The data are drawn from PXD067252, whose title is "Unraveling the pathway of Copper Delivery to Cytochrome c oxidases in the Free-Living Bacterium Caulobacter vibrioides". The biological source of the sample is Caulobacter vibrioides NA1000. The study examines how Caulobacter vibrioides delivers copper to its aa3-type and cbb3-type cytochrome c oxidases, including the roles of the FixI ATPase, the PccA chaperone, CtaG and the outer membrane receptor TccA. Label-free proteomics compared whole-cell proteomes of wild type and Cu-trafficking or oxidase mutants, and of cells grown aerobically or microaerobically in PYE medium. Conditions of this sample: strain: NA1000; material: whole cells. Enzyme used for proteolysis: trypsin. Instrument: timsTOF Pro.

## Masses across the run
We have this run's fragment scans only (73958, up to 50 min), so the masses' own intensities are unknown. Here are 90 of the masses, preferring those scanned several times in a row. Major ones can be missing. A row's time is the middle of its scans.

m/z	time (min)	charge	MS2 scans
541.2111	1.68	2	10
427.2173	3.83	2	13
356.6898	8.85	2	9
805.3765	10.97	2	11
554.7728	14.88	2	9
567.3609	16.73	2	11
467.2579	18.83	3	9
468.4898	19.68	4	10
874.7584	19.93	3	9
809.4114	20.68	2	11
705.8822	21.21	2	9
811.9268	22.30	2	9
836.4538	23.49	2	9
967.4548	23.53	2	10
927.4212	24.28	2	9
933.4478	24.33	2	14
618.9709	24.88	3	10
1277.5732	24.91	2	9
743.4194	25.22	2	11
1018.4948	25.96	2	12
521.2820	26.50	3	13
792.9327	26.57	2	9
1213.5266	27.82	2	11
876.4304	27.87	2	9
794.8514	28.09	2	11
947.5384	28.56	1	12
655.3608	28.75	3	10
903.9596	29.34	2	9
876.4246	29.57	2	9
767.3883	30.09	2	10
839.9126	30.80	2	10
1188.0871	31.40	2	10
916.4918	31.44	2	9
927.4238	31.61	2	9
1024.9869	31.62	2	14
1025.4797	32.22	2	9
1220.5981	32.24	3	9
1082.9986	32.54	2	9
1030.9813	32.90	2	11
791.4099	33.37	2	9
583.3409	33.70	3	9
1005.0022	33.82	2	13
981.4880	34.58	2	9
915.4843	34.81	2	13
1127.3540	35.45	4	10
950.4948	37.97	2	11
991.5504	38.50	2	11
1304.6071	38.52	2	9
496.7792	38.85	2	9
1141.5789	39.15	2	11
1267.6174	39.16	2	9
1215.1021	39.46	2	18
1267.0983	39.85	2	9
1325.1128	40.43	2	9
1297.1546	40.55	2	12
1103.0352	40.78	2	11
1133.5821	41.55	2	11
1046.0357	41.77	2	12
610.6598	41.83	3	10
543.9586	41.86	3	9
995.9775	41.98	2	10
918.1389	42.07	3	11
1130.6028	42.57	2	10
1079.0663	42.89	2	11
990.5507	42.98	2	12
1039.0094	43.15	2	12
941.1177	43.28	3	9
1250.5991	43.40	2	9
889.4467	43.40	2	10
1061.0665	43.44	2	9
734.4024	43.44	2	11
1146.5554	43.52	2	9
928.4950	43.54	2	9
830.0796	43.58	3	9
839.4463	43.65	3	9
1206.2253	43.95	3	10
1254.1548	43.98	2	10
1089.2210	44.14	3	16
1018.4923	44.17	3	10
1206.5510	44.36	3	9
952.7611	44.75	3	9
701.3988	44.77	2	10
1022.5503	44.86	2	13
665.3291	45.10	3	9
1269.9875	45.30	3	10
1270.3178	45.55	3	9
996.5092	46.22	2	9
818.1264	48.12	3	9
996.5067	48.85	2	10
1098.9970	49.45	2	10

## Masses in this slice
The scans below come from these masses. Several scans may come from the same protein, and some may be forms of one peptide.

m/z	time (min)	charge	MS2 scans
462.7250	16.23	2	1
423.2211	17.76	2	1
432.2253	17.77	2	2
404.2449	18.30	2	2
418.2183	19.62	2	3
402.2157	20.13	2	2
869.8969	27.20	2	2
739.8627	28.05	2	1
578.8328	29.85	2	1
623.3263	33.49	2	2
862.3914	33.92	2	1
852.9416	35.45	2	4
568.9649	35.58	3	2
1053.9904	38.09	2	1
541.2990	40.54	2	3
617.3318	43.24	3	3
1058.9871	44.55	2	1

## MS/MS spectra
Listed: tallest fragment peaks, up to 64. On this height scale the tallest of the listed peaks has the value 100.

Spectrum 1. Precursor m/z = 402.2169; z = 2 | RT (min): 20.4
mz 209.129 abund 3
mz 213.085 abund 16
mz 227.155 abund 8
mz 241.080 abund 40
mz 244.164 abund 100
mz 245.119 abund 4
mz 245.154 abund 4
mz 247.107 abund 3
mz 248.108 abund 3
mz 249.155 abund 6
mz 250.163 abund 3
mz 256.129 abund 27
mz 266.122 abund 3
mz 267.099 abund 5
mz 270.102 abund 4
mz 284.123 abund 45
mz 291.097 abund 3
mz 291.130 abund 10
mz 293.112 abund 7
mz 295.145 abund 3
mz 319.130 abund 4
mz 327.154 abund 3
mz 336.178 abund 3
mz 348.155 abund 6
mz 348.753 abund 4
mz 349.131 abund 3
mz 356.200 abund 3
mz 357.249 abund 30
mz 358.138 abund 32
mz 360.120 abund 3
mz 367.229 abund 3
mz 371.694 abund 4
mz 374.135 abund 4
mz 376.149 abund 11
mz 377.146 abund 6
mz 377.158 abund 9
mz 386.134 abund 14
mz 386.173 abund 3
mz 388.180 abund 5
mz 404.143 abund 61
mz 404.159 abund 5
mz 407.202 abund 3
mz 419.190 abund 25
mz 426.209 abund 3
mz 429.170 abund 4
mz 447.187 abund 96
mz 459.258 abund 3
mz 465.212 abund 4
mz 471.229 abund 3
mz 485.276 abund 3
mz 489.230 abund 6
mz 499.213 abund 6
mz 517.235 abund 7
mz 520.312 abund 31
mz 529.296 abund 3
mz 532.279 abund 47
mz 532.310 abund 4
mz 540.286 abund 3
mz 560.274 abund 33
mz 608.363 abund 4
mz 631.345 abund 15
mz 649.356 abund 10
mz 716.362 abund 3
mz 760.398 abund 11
Peptide candidates:
* AT(-h2o)EYIPK (prob. 0.75)
Source protein: Immunity protein CdzI (cdzI, A0A0H3IZB7), if the peptide is right
Matched peaks: y2 = 244.164, b4 = 447.187, a5 = 532.279, b3 = 284.123, b5 = 560.274, int(T(-h2o)EY-H2O) = 358.138, y4 = 520.312, y3 = 357.249, a3 = 256.129, a4 = 419.190, int(T(-h2o)E) = 213.085, y5-H2O = 631.345, int(T(-h2o)EY) = 376.149, y5 = 649.356, int(EY) = 293.112, int(T(-h2o)EYI) = 489.230

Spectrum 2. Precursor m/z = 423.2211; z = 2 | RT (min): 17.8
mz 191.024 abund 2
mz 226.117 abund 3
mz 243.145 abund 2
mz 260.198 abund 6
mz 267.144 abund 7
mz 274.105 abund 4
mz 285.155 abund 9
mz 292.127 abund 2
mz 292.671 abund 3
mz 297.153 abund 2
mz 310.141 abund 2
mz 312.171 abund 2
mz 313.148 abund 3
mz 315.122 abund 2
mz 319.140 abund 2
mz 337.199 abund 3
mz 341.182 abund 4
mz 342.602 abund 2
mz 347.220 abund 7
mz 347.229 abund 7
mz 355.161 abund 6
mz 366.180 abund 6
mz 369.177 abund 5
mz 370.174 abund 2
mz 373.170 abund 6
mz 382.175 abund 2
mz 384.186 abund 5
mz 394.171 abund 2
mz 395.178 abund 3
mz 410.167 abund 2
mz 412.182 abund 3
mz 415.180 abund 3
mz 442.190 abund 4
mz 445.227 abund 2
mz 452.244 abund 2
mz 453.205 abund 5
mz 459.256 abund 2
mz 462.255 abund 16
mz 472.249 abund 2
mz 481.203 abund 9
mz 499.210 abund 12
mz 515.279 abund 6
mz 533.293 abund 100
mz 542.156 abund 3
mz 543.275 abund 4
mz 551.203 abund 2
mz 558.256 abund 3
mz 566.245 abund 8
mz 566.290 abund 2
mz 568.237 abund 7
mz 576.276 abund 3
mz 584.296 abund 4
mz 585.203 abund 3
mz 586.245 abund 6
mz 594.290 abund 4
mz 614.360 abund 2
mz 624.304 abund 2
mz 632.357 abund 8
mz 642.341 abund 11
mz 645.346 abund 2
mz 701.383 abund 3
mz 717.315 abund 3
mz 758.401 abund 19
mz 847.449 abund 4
Peptide candidates:
* SGS(-h2o)VADSIK (prob. 0.85)
Source protein: Protein-export membrane protein SecG (CCNA_01790, A0A0H3C945)
Matched peaks: y5 = 533.293, y8 = 758.401, y4 = 462.255, b6 = 499.210, a4 = 285.155, b6-H2O = 481.203, y6 = 632.357, b7-H2O = 568.237, y3 = 347.229, y5-H2O = 515.279, int(S(-h2o)VAD) = 355.161, b5-H2O = 366.180, int(VADS) = 373.170, b7 = 586.245, y2 = 260.198, b5 = 384.186, b4 = 313.148, y7 = 701.383, int(GS(-h2o)V) = 226.117, int(GS(-h2o)VA) = 297.153, y6-H2O = 614.360, y4-NH3 = 445.227

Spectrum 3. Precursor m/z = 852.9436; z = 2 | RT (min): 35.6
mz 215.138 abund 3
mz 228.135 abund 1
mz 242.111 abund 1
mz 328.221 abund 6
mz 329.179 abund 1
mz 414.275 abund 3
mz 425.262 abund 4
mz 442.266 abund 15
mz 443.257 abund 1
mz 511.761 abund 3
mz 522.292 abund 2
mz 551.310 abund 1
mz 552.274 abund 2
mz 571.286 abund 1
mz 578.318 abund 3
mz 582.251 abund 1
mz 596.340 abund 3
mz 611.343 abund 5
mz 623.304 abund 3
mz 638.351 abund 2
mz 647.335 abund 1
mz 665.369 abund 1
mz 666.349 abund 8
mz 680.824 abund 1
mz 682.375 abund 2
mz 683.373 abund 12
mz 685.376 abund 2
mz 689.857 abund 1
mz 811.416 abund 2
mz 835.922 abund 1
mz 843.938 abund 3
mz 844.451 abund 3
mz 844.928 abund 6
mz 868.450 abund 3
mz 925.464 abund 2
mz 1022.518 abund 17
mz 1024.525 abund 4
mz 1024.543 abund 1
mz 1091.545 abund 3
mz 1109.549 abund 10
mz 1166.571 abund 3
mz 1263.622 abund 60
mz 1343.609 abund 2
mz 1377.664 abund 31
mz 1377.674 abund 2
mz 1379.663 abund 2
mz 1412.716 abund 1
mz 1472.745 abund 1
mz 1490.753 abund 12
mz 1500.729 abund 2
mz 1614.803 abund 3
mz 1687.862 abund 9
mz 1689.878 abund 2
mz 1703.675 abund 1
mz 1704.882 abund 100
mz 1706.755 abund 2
Peptide candidates:
* TLLNPGSPGGEAWHLR (prob. 0.65)
* TLLNPGSPGGEAWHIR (prob. 0.30)
Leucine and isoleucine cannot be told apart here.
Source protein: NADPH--hemoprotein reductase (CCNA_03159, A0A0H3CBK6)
Matched peaks for the first candidate: precursor = 1704.882, y12 = 1263.622, y13 = 1377.664, y9 = 1022.518, b4 = 442.266, b7 = 683.373, y14 = 1490.753, y10 = 1109.549, b7-NH3 = 666.349, b3 = 328.221, y4 = 611.343, y3 = 425.262, y9²⁺ = 511.761, precursor-H2O²⁺ = 843.938, b2 = 215.138, b6 = 596.340, y7 = 868.450, y10-H2O = 1091.545, y12-H2O²⁺ = 623.304, y11 = 1166.571, b5-NH3 = 522.292, y5 = 682.375, y8 = 925.464, y6 = 811.416, b7-H2O = 665.369, y13-NH3²⁺ = 680.824, int(LN) = 228.135, y14-H2O = 1472.745, int(PGS) = 242.111

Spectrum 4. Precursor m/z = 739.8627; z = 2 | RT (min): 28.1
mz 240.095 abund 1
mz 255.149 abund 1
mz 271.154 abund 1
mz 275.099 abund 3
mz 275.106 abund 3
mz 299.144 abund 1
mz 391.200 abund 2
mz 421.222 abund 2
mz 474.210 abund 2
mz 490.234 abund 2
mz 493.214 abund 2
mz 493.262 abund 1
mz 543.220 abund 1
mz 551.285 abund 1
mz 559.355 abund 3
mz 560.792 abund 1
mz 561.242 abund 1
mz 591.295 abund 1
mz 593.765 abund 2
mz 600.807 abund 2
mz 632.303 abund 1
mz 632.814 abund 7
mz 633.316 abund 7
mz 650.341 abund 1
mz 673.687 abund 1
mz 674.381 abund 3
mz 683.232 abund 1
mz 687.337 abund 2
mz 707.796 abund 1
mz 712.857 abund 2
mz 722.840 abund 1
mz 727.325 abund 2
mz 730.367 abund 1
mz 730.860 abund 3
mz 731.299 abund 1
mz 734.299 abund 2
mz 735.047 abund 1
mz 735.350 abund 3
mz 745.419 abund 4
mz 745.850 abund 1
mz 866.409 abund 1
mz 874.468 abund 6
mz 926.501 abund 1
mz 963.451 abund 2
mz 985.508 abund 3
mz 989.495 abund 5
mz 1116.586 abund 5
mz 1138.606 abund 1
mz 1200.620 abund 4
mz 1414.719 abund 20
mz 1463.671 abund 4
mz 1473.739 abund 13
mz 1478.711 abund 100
Peptide candidates:
* DVM(ox)KDEADLSALR (prob. 0.90)
Source protein: NADPH--hemoprotein reductase (CCNA_03159, A0A0H3CBK6)
Matched peaks: precursor = 1478.711, y11²⁺ isotope = 633.316, y11²⁺ = 632.814, y8 = 874.468, y9 = 989.495, y7 = 745.419, y11-CH4SO = 1200.620, precursor-H2O²⁺ = 730.860, y6 = 674.381, y5 = 559.355, b6 = 734.299, b4 = 490.234

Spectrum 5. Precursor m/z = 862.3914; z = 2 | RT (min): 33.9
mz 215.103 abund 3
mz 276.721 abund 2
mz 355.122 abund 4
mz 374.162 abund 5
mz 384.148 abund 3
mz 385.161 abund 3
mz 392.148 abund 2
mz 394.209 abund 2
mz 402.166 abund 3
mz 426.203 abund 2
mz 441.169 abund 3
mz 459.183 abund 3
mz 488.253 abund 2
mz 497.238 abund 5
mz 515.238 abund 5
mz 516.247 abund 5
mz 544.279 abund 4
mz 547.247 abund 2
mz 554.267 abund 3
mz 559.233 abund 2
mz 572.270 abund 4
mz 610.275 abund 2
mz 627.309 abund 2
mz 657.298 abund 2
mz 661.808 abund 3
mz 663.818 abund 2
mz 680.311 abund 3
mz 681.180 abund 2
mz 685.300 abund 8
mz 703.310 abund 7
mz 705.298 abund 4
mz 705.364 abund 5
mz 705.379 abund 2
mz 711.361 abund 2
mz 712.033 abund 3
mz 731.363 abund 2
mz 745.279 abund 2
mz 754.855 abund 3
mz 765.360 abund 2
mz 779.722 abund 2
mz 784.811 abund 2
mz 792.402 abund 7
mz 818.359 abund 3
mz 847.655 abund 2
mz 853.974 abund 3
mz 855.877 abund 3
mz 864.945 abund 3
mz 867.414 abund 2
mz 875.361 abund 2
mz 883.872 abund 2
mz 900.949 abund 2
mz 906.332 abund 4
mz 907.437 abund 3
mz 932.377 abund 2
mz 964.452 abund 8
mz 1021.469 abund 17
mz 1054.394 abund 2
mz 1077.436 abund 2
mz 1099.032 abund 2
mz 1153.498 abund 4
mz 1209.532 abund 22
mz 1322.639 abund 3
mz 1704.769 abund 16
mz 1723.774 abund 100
Peptide candidates:
* SEGGALGMGGN(deam)SGGLMTAR (prob. 0.90)
Source protein: Protein-export membrane protein SecG (CCNA_01790, A0A0H3C945)
Matched peaks: precursor = 1723.774, y13 = 1209.532, y11 = 1021.469, y10 = 964.452, b8-H2O = 685.300, b8 = 703.310, y8 = 792.402, b6-H2O = 497.238, b6 = 515.238, b7 = 572.270, b7-H2O = 554.267, b5 = 402.166, b5-H2O = 384.148, y14²⁺ = 661.808, y9 = 907.437, y14 = 1322.639, y7 = 705.379, b11 = 932.377

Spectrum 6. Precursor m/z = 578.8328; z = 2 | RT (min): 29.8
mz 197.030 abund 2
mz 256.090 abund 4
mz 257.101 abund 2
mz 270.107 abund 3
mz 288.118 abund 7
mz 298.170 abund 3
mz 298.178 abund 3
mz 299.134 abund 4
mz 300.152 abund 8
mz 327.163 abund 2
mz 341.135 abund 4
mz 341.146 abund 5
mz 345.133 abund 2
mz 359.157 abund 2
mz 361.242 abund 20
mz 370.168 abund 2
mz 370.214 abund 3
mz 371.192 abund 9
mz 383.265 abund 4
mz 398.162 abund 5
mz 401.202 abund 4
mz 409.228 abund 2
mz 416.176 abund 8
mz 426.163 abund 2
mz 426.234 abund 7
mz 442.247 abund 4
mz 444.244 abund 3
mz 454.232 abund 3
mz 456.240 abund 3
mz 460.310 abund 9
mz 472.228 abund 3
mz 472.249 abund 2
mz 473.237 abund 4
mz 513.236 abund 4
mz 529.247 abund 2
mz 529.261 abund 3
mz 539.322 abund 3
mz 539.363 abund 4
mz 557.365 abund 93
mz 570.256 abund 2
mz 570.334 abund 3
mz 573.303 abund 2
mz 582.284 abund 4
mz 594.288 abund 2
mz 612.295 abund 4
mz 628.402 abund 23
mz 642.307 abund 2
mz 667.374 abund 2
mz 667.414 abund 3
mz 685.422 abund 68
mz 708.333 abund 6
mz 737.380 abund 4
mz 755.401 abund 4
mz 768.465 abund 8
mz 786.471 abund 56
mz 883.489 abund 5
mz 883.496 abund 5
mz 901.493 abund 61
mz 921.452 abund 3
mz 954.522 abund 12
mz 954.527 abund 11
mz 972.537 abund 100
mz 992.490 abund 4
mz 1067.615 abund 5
Peptide candidates:
* ALADTGAPVTLK (prob. 0.99)
Source protein: NADPH--hemoprotein reductase (CCNA_03159, A0A0H3CBK6)
Matched peaks: y10 = 972.537, y5 = 557.365, y7 = 685.422, y9 = 901.493, y8 = 786.471, y6 = 628.402, y3 = 361.242, y10-H2O = 954.527, y4 = 460.310, b4 = 371.192, int(LAD) = 300.152, y8-H2O = 768.465, int(ADT) = 288.118, y9-H2O = 883.489, y11-H2O = 1067.615, int(LADT) = 401.202, y9-H2O²⁺ = 442.247, b7-H2O = 582.284, y7-H2O = 667.414, b6 = 529.261, int(PVT) = 298.178, int(ADT-H2O) = 270.107, b5-H2O = 454.232, int(TGAP) = 327.163

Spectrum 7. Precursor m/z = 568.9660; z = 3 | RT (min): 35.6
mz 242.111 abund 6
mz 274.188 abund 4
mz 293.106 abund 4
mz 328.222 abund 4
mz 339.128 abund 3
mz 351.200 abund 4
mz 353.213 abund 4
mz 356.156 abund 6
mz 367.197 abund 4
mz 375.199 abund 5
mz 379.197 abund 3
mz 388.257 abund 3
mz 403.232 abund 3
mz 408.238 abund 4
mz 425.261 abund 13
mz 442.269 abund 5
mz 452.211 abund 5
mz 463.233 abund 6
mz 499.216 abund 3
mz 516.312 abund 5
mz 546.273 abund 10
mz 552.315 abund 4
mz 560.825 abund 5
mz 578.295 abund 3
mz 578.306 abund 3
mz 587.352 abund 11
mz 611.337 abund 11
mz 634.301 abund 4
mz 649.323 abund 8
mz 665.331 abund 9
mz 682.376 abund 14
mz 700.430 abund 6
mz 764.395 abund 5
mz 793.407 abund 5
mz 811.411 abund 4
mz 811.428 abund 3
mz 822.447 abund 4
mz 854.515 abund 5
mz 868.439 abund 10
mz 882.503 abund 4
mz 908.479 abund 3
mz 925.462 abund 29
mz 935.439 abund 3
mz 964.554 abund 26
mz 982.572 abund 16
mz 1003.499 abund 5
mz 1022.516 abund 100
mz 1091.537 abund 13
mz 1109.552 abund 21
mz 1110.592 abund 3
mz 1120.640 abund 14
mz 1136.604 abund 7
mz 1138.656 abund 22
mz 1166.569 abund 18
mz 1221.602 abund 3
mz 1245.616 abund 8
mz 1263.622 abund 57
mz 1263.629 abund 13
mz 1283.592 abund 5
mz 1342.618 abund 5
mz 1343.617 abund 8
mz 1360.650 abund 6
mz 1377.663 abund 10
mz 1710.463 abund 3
Peptide candidates:
* TLLNPGSPGGEAWHLR (prob. 0.65)
* TLLNPGSPGGEAWHIR (prob. 0.30)
Leucine and isoleucine cannot be told apart here.
Source protein: NADPH--hemoprotein reductase (CCNA_03159, A0A0H3CBK6)
Matched peaks for the first candidate: y9 = 1022.516, y12 = 1263.622, y8 = 925.462, y10 = 1109.552, y11 = 1166.569, y5 = 682.376, y10-H2O = 1091.537, y3 = 425.261, y4 = 611.337, y13 = 1377.663, y10-H2O²⁺ = 546.273, y7 = 868.439, y12-H2O = 1245.616, int(PGS) = 242.111, y13-NH3 = 1360.650, y8²⁺ = 463.233, int(NPGS) = 356.156, b4 = 442.269, y6-H2O = 793.407, b3 = 328.222, y3-NH3 = 408.238

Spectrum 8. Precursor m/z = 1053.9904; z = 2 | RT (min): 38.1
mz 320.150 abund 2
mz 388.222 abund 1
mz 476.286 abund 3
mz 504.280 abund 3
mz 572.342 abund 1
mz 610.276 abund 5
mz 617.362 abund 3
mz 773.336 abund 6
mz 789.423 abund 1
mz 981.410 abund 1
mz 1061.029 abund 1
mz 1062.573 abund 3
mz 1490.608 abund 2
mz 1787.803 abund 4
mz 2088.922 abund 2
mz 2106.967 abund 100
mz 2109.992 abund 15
Peptide candidates:
* YGVLALGDSSYAHYC(cam)AFGR (prob. 0.90)
Source protein: NADPH--hemoprotein reductase (CCNA_03159, A0A0H3CBK6)
Matched peaks: precursor = 2106.967, y6 = 773.336, y5 = 610.276, y16 = 1787.803, a5 = 476.286, b5 = 504.280, b6 = 617.362, y13 = 1490.608

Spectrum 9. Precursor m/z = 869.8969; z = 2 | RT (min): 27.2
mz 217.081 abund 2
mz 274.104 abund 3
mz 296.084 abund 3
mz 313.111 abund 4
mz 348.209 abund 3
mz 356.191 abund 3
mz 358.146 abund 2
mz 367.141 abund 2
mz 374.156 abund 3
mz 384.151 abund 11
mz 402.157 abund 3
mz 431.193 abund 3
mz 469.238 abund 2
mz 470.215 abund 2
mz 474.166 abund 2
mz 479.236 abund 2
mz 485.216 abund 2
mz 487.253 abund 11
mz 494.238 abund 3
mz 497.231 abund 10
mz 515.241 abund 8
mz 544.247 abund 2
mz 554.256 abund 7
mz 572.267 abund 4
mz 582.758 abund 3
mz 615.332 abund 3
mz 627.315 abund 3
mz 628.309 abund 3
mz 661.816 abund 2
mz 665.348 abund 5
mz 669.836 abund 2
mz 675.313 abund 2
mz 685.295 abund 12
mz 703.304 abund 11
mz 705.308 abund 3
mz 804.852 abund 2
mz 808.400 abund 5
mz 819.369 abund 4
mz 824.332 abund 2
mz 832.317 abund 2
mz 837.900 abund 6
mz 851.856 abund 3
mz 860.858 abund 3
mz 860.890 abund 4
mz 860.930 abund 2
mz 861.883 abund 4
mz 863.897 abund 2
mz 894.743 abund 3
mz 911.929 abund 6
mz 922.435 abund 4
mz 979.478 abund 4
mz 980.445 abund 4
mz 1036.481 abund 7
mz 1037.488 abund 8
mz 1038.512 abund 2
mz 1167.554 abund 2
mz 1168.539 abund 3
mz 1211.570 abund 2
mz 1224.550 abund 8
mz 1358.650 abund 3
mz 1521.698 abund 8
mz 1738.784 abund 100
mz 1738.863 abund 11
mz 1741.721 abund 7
Compared with scan 5, this peptide measures about 15.01 Da heavier. The peaks in common include that scan's b5, b6, b7 and b8. Moved by the same mass: that scan's y9 to 922.435, y10 to 979.478, y11 to 1036.481, y13 to 1224.550.
Peptide candidates:
* SEGGALGMGGNSGGLM(ox)TAR (prob. 0.99)
Source protein: Protein-export membrane protein SecG (CCNA_01790, A0A0H3C945)
Matched peaks: precursor = 1738.784, b8-H2O = 685.295, b8 = 703.304, b5-H2O = 384.151, a6 = 487.253, b6-H2O = 497.231, y13 = 1224.550, b6 = 515.241, y11 isotope = 1037.488, y11 = 1036.481, b7-H2O = 554.256, precursor-CH4SO²⁺ = 837.900, y8 = 808.400, b7 = 572.267, precursor-H2O²⁺ = 860.890, y9 = 922.435, b4-H2O = 313.111, y10 = 979.478, y4 = 494.238, b3 = 274.104, b5 = 402.157, a8 = 675.313, b2 = 217.081

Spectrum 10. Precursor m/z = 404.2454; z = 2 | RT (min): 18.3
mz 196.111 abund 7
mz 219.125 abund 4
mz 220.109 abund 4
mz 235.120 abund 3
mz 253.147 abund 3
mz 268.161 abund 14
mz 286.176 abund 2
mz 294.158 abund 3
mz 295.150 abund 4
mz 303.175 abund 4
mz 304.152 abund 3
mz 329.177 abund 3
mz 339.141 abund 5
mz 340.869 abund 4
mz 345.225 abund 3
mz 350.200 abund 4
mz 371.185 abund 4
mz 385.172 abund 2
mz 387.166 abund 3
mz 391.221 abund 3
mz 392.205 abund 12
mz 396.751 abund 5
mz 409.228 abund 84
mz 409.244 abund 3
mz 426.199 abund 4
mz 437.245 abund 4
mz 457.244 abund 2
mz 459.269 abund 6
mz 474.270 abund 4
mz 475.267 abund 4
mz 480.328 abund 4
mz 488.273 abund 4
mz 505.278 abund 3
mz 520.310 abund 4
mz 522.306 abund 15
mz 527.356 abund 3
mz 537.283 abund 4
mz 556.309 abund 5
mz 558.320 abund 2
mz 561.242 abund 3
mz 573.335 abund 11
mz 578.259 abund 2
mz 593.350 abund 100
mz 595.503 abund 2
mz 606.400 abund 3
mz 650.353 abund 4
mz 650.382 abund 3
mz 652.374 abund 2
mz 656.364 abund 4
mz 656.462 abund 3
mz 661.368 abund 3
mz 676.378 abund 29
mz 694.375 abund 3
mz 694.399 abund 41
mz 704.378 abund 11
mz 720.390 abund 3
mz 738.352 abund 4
Peptide candidates:
* LTALPHR (prob. 0.98)
Source protein: NADPH--hemoprotein reductase (CCNA_03159, A0A0H3CBK6)
Matched peaks: y5 = 593.350, y3 = 409.228, y6 = 694.399, y6-H2O = 676.378, y4 = 522.306, b3-H2O = 268.161, y3-NH3 = 392.205, y2-NH3 = 295.150, y4-NH3²⁺ = 253.147, int(PH) = 235.120, y3-H2O = 391.221, y4-NH3 = 505.278, b3 = 286.176

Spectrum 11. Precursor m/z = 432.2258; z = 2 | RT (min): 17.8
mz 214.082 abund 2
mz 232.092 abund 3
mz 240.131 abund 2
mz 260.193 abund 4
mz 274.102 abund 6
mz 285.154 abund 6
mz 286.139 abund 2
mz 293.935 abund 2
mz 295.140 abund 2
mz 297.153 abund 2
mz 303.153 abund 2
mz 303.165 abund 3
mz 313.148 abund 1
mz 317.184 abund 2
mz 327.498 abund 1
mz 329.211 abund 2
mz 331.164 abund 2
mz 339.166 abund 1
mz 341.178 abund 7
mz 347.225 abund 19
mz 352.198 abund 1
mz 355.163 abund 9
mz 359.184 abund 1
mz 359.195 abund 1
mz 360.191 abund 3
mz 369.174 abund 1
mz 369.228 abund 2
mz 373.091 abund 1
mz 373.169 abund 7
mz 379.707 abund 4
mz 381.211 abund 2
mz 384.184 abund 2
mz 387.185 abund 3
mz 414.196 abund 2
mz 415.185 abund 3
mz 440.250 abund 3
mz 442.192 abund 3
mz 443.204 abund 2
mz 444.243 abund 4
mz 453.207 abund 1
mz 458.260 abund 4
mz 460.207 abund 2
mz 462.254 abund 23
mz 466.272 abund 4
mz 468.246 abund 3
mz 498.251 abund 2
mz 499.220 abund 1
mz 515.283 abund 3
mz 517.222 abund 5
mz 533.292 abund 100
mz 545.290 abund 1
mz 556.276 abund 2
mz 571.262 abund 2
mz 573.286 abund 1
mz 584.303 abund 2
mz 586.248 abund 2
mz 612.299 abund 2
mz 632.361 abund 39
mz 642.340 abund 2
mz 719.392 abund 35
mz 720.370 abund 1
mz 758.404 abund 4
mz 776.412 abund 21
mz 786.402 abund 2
Compared with scan 2, the neutral mass is about 18.01 Da heavier. The peaks in common include that scan's y2, y3, y4, y5 and y6. Shifted by that mass: that scan's b4 to 331.164, b6 to 517.222, y7 to 719.392, y8 to 776.412.
Peptide candidates:
* SGSVADSIK (prob. 0.99)
Source protein: Protein-export membrane protein SecG (CCNA_01790, A0A0H3C945)
Matched peaks: y5 = 533.292, y6 = 632.361, y7 = 719.392, y4 = 462.254, y8 = 776.412, y3 = 347.225, int(SVAD) = 373.169, int(ADS) = 274.102, b6 = 517.222, y8-H2O = 758.404, y4-H2O = 444.243, y2 = 260.193, y8-H2O²⁺ = 379.707, b3 = 232.092, a4 = 303.165, y5-H2O = 515.283, int(ADSI) = 387.185, b7-H2O = 586.248, b4 = 331.164, int(VAD) = 286.139, b5-H2O = 384.184, b3-H2O = 214.082, b4-H2O = 313.148, b6-H2O = 499.220

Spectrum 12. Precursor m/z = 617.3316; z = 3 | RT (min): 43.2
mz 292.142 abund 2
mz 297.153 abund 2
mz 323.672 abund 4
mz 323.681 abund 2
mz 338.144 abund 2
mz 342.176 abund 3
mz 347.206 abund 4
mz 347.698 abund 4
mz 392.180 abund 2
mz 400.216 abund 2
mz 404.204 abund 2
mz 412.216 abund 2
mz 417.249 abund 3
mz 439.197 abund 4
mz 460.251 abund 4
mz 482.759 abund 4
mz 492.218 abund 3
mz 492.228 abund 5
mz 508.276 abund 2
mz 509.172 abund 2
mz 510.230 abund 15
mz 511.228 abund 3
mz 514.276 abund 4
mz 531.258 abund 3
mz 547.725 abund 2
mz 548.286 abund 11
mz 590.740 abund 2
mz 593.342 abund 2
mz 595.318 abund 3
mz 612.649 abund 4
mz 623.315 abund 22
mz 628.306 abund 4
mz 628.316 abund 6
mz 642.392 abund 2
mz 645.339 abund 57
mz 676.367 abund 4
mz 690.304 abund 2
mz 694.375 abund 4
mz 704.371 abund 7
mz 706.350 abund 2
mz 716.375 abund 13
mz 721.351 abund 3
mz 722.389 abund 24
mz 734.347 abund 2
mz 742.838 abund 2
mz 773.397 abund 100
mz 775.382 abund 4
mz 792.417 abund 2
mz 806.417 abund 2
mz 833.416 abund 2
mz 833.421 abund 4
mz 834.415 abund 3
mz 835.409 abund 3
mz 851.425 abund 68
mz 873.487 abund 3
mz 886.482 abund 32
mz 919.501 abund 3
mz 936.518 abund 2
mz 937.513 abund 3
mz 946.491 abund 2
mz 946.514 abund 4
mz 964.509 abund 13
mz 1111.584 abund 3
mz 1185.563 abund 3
Peptide candidates:
* EAHTALVEILGAPMLER (prob. 0.99)
Source protein: NADPH--hemoprotein reductase (CCNA_03159, A0A0H3CBK6)
Matched peaks: y7 = 773.397, b8 = 851.425, y5 = 645.339, y8 = 886.482, b7 = 722.389, b6 = 623.315, b5 = 510.230, y6 = 716.375, b9 = 964.509, y4 = 548.286, b7-H2O = 704.371, y5-NH3 = 628.316, b9²⁺ = 482.759, b4 = 439.197, a6 = 595.318, y3 = 417.249, y10-NH3 = 1111.584, b5-H2O = 492.218, y4-NH3 = 531.258, a9 = 936.518, y3-NH3 = 400.216, b8-H2O = 833.416, b9-H2O = 946.491, b3 = 338.144

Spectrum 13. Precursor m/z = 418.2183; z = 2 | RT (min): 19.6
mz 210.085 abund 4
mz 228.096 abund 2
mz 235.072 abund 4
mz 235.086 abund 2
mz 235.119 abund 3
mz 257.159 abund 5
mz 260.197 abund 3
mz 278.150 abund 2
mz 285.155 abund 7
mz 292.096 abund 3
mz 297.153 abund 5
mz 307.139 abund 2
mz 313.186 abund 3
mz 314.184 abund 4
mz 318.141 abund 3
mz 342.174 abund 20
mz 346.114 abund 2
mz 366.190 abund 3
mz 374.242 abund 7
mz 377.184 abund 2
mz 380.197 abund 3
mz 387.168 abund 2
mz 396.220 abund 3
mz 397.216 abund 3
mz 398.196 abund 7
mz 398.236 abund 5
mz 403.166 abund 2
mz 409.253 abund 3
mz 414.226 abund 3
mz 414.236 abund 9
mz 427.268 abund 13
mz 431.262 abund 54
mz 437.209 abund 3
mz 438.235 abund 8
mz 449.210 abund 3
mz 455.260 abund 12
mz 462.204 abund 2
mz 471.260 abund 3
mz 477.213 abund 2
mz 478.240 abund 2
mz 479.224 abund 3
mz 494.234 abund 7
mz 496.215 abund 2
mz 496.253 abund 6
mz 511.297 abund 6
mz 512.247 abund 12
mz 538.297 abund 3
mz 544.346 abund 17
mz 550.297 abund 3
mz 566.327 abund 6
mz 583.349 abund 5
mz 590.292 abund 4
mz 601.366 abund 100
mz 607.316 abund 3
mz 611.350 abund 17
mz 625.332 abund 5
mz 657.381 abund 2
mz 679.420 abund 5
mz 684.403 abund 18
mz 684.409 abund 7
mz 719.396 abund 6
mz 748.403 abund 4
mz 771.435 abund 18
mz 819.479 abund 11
Peptide candidates:
* SM(ox)GLGNIK (prob. 0.99)
Source protein: Immunity protein CdzI (cdzI, A0A0H3IZB7)
Matched peaks: y6 = 601.366, y4 = 431.262, y7-CH4SO = 684.403, y5 = 544.346, b6-CH4SO = 512.247, y4-NH3 = 414.236, y3 = 374.242, int(LGN) = 285.155, b7-CH4SO = 625.332, b2 = 235.072, y7 = 748.403, b3 = 292.096, y2 = 260.197, y7-NH3²⁺ = 366.190, b3-CH4SO = 228.096, b5 = 462.204, b4-H2O = 387.168

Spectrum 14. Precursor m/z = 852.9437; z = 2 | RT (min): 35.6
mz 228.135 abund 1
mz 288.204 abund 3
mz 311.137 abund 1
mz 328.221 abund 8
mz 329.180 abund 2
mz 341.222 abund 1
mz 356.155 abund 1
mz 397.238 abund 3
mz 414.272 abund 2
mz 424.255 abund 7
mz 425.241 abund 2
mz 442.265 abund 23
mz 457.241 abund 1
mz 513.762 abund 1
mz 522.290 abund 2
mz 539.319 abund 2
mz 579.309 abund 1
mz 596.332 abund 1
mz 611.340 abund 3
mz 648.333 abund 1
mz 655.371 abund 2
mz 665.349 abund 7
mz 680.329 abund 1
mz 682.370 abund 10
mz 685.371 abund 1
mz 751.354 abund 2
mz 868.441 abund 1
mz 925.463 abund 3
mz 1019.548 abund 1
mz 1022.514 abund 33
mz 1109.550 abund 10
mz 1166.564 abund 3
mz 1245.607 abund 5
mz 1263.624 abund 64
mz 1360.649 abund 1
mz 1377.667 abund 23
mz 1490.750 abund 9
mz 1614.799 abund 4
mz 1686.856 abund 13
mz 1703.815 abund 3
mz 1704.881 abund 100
Peptide candidates:
* TLLNPGSPGGEAWHLR (prob. 0.65)
* TLLNPGSPGGEAWHIR (prob. 0.30)
Leucine and isoleucine cannot be told apart here.
Source protein: NADPH--hemoprotein reductase (CCNA_03159, A0A0H3CBK6)
Matched peaks for the first candidate: precursor = 1704.881, y12 = 1263.624, y9 = 1022.514, y13 = 1377.667, b4 = 442.265, y5 = 682.370, y10 = 1109.550, y14 = 1490.750, b3 = 328.221, b4-H2O = 424.255, y12-H2O = 1245.607, y4 = 611.340, y11 = 1166.564, y8 = 925.463, y2 = 288.204, b5 = 539.319, a4 = 414.272, b4-NH3 = 425.241, b5-NH3 = 522.290, b6-NH3 = 579.309, int(NPGS) = 356.155, b6 = 596.332, y7 = 868.441, y13-NH3 = 1360.649, y13-H2O²⁺ = 680.329, int(LN) = 228.135

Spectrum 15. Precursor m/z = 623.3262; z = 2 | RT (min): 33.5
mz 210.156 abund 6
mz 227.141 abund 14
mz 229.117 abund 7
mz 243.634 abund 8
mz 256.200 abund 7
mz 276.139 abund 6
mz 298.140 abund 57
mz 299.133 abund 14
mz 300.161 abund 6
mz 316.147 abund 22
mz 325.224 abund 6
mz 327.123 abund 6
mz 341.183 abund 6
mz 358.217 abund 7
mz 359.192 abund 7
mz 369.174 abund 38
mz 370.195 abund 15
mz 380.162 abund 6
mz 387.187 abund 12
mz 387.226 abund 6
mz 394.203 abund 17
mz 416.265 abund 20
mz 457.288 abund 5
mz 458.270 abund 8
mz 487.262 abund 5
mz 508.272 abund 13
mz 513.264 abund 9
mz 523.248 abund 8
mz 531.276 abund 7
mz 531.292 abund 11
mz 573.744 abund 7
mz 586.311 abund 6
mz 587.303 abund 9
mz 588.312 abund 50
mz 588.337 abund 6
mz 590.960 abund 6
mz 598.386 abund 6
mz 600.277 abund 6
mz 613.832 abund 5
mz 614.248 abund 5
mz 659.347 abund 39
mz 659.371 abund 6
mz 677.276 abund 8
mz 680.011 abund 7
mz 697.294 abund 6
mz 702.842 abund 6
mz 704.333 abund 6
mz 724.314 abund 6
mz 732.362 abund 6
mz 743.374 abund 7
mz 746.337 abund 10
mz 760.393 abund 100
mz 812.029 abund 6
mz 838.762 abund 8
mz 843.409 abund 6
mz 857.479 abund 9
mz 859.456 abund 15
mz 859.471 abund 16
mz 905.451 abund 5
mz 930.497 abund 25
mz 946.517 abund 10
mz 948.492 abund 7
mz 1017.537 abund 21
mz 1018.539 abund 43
Peptide candidates:
* DLSAVTAGDLAGR (prob. 0.99)
Source protein: NADPH--hemoprotein reductase (CCNA_03159, A0A0H3CBK6)
Matched peaks: y8 = 760.393, b3-H2O = 298.140, y6 = 588.312, y7 = 659.347, b4-H2O = 369.174, y10 = 930.497, b3 = 316.147, y11 = 1017.537, y4 = 416.265, y9 = 859.456, b4 = 387.187, y5 = 531.292, b6 = 587.303, y8-NH3 = 743.374, a4 = 359.192, b2 = 229.117

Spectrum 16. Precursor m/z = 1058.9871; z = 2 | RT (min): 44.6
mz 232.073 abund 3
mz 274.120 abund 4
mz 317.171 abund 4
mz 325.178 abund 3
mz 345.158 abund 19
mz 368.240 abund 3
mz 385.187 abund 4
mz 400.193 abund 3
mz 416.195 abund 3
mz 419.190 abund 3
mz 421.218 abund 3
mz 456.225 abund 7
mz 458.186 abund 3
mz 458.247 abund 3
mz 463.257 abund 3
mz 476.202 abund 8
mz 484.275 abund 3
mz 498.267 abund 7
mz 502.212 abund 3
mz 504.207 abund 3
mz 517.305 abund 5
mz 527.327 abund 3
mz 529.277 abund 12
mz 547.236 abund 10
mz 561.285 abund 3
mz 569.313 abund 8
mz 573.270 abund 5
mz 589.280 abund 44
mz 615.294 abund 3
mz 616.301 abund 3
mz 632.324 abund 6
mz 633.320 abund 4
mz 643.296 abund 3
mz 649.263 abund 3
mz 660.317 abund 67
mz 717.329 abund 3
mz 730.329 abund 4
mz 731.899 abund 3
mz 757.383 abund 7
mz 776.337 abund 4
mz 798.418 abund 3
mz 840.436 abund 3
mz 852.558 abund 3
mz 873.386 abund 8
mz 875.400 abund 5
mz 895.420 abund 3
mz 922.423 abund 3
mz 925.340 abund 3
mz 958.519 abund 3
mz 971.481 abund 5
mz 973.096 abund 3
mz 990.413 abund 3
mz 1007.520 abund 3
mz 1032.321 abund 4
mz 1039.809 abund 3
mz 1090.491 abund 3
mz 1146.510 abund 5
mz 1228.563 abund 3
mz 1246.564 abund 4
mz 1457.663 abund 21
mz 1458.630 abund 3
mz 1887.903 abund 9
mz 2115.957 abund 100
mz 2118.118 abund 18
Peptide candidates:
* C(cam)IAMLAPDVSWPDELEDR (prob. 0.99)
Source protein: NTF2 superfamily protein (CCNA_01267, A0A0H3C7J4)
Matched peaks: b6 = 660.317, b5 = 589.280, y12 = 1457.663, b3 = 345.158, b4 = 476.202, y7 = 873.386, b7 = 757.383, a6 = 632.324, y9 = 1146.510, b9 = 971.481, y6 = 776.337, b2 = 274.120, a5 = 561.285, y10-NH3 = 1228.563, y5-H2O = 643.296, y16²⁺ = 922.423, b4-H2O = 458.186, y3 = 419.190

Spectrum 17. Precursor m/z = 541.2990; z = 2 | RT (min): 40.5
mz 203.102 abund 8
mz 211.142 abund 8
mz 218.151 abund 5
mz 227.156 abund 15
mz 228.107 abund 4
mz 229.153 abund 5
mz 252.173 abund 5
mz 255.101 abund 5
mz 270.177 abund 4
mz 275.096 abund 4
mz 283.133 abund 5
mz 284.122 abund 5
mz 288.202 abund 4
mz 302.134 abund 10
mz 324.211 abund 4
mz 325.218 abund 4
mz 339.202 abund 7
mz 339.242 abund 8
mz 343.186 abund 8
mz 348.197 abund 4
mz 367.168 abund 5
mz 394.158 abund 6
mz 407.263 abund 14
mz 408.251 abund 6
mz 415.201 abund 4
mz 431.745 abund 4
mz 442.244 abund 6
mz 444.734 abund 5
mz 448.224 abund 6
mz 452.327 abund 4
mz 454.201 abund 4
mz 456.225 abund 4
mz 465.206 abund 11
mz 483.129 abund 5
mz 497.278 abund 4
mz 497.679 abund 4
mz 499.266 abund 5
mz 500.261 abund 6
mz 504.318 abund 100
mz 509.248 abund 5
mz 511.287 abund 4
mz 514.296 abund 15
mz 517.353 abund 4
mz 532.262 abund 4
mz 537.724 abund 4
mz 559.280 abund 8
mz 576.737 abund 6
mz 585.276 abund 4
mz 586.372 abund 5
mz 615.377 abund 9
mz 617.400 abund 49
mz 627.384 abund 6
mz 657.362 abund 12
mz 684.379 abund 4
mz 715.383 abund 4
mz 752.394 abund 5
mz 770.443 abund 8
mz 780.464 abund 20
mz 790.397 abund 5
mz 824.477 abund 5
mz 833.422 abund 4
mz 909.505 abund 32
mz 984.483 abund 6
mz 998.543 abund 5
Peptide candidates:
* ATEYIPKLF (prob. 0.99)
Source protein: Immunity protein CdzI (cdzI, A0A0H3IZB7)
Matched peaks: y4 = 504.318, y5 = 617.400, y7 = 909.505, y6 = 780.464, y3 = 407.263, b3 = 302.134, int(IP) = 211.142, int(TEY) = 394.158, b3-H2O = 284.122

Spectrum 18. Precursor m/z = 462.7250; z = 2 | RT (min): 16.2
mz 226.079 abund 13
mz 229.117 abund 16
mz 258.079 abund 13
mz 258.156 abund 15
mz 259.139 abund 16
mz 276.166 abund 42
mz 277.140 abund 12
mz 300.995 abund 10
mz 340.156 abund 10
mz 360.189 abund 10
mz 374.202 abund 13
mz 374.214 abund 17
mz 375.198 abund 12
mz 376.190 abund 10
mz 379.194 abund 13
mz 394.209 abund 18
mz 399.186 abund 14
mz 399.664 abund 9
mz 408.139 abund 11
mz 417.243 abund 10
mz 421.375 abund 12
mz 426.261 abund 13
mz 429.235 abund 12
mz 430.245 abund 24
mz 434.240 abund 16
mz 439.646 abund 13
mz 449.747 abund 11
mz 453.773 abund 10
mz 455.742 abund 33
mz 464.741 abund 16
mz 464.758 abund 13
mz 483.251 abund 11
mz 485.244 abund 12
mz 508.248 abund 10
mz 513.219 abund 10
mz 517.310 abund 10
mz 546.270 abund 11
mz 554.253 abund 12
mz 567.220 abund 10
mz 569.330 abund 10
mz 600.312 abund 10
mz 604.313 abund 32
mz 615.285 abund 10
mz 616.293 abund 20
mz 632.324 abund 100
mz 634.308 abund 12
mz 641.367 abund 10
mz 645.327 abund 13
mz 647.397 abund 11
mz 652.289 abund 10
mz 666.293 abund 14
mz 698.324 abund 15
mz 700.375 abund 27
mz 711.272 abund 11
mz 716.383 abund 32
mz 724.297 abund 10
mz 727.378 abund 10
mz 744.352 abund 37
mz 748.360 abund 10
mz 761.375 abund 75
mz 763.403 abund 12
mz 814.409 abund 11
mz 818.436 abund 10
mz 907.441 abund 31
Peptide candidates: no confident match

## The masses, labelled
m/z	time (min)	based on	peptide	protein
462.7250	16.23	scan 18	unknown	-
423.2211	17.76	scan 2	SGS(-h2o)VADSIK	Protein-export membrane protein SecG (A0A0H3C945)
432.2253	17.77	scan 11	SGSVADSIK	Protein-export membrane protein SecG (A0A0H3C945)
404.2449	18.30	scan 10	LTALPHR	NADPH--hemoprotein reductase (A0A0H3CBK6)
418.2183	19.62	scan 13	SM(ox)GLGNIK	cdzI
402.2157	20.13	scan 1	AT(-h2o)EYIPK (uncertain)	cdzI, if the peptide is right
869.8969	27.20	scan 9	SEGGALGMGGNSGGLM(ox)TAR	Protein-export membrane protein SecG (A0A0H3C945)
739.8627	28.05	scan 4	DVM(ox)KDEADLSALR	NADPH--hemoprotein reductase (A0A0H3CBK6)
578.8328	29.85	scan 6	ALADTGAPVTLK	NADPH--hemoprotein reductase (A0A0H3CBK6)
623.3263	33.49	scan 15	DLSAVTAGDLAGR	NADPH--hemoprotein reductase (A0A0H3CBK6)
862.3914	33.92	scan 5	SEGGALGMGGN(deam)SGGLMTAR	Protein-export membrane protein SecG (A0A0H3C945)
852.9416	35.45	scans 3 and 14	TLLNPGSPGGEAWHLR (I or L uncertain)	NADPH--hemoprotein reductase (A0A0H3CBK6)
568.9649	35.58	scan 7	TLLNPGSPGGEAWHLR (I or L uncertain)	NADPH--hemoprotein reductase (A0A0H3CBK6)
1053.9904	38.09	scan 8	YGVLALGDSSYAHYC(cam)AFGR	NADPH--hemoprotein reductase (A0A0H3CBK6)
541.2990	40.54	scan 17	ATEYIPKLF	cdzI
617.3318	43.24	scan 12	EAHTALVEILGAPMLER	NADPH--hemoprotein reductase (A0A0H3CBK6)
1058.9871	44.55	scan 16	C(cam)IAMLAPDVSWPDELEDR	NTF2 superfamily protein (A0A0H3C7J4)

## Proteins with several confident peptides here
- Scans 2, 5, 9 and 11: 2 peptides of Protein-export membrane protein SecG (CCNA_01790, A0A0H3C945). These scans cover residues 26-44 and 78-86 of its 155 residues.
- Scans 3, 4, 6, 7, 8, 10, 12, 14 and 15: 7 peptides of NADPH--hemoprotein reductase (CCNA_03159, A0A0H3CBK6). These scans cover residues 78-102, 125-156, 217-232, 302-308 and 476-492 of its 504 residues.
- Scans 13 and 17: 2 peptides of Immunity protein CdzI (cdzI, A0A0H3IZB7). These scans cover residues 60-67 and 89-97 of its 97 residues. Scan 1 may belong here too.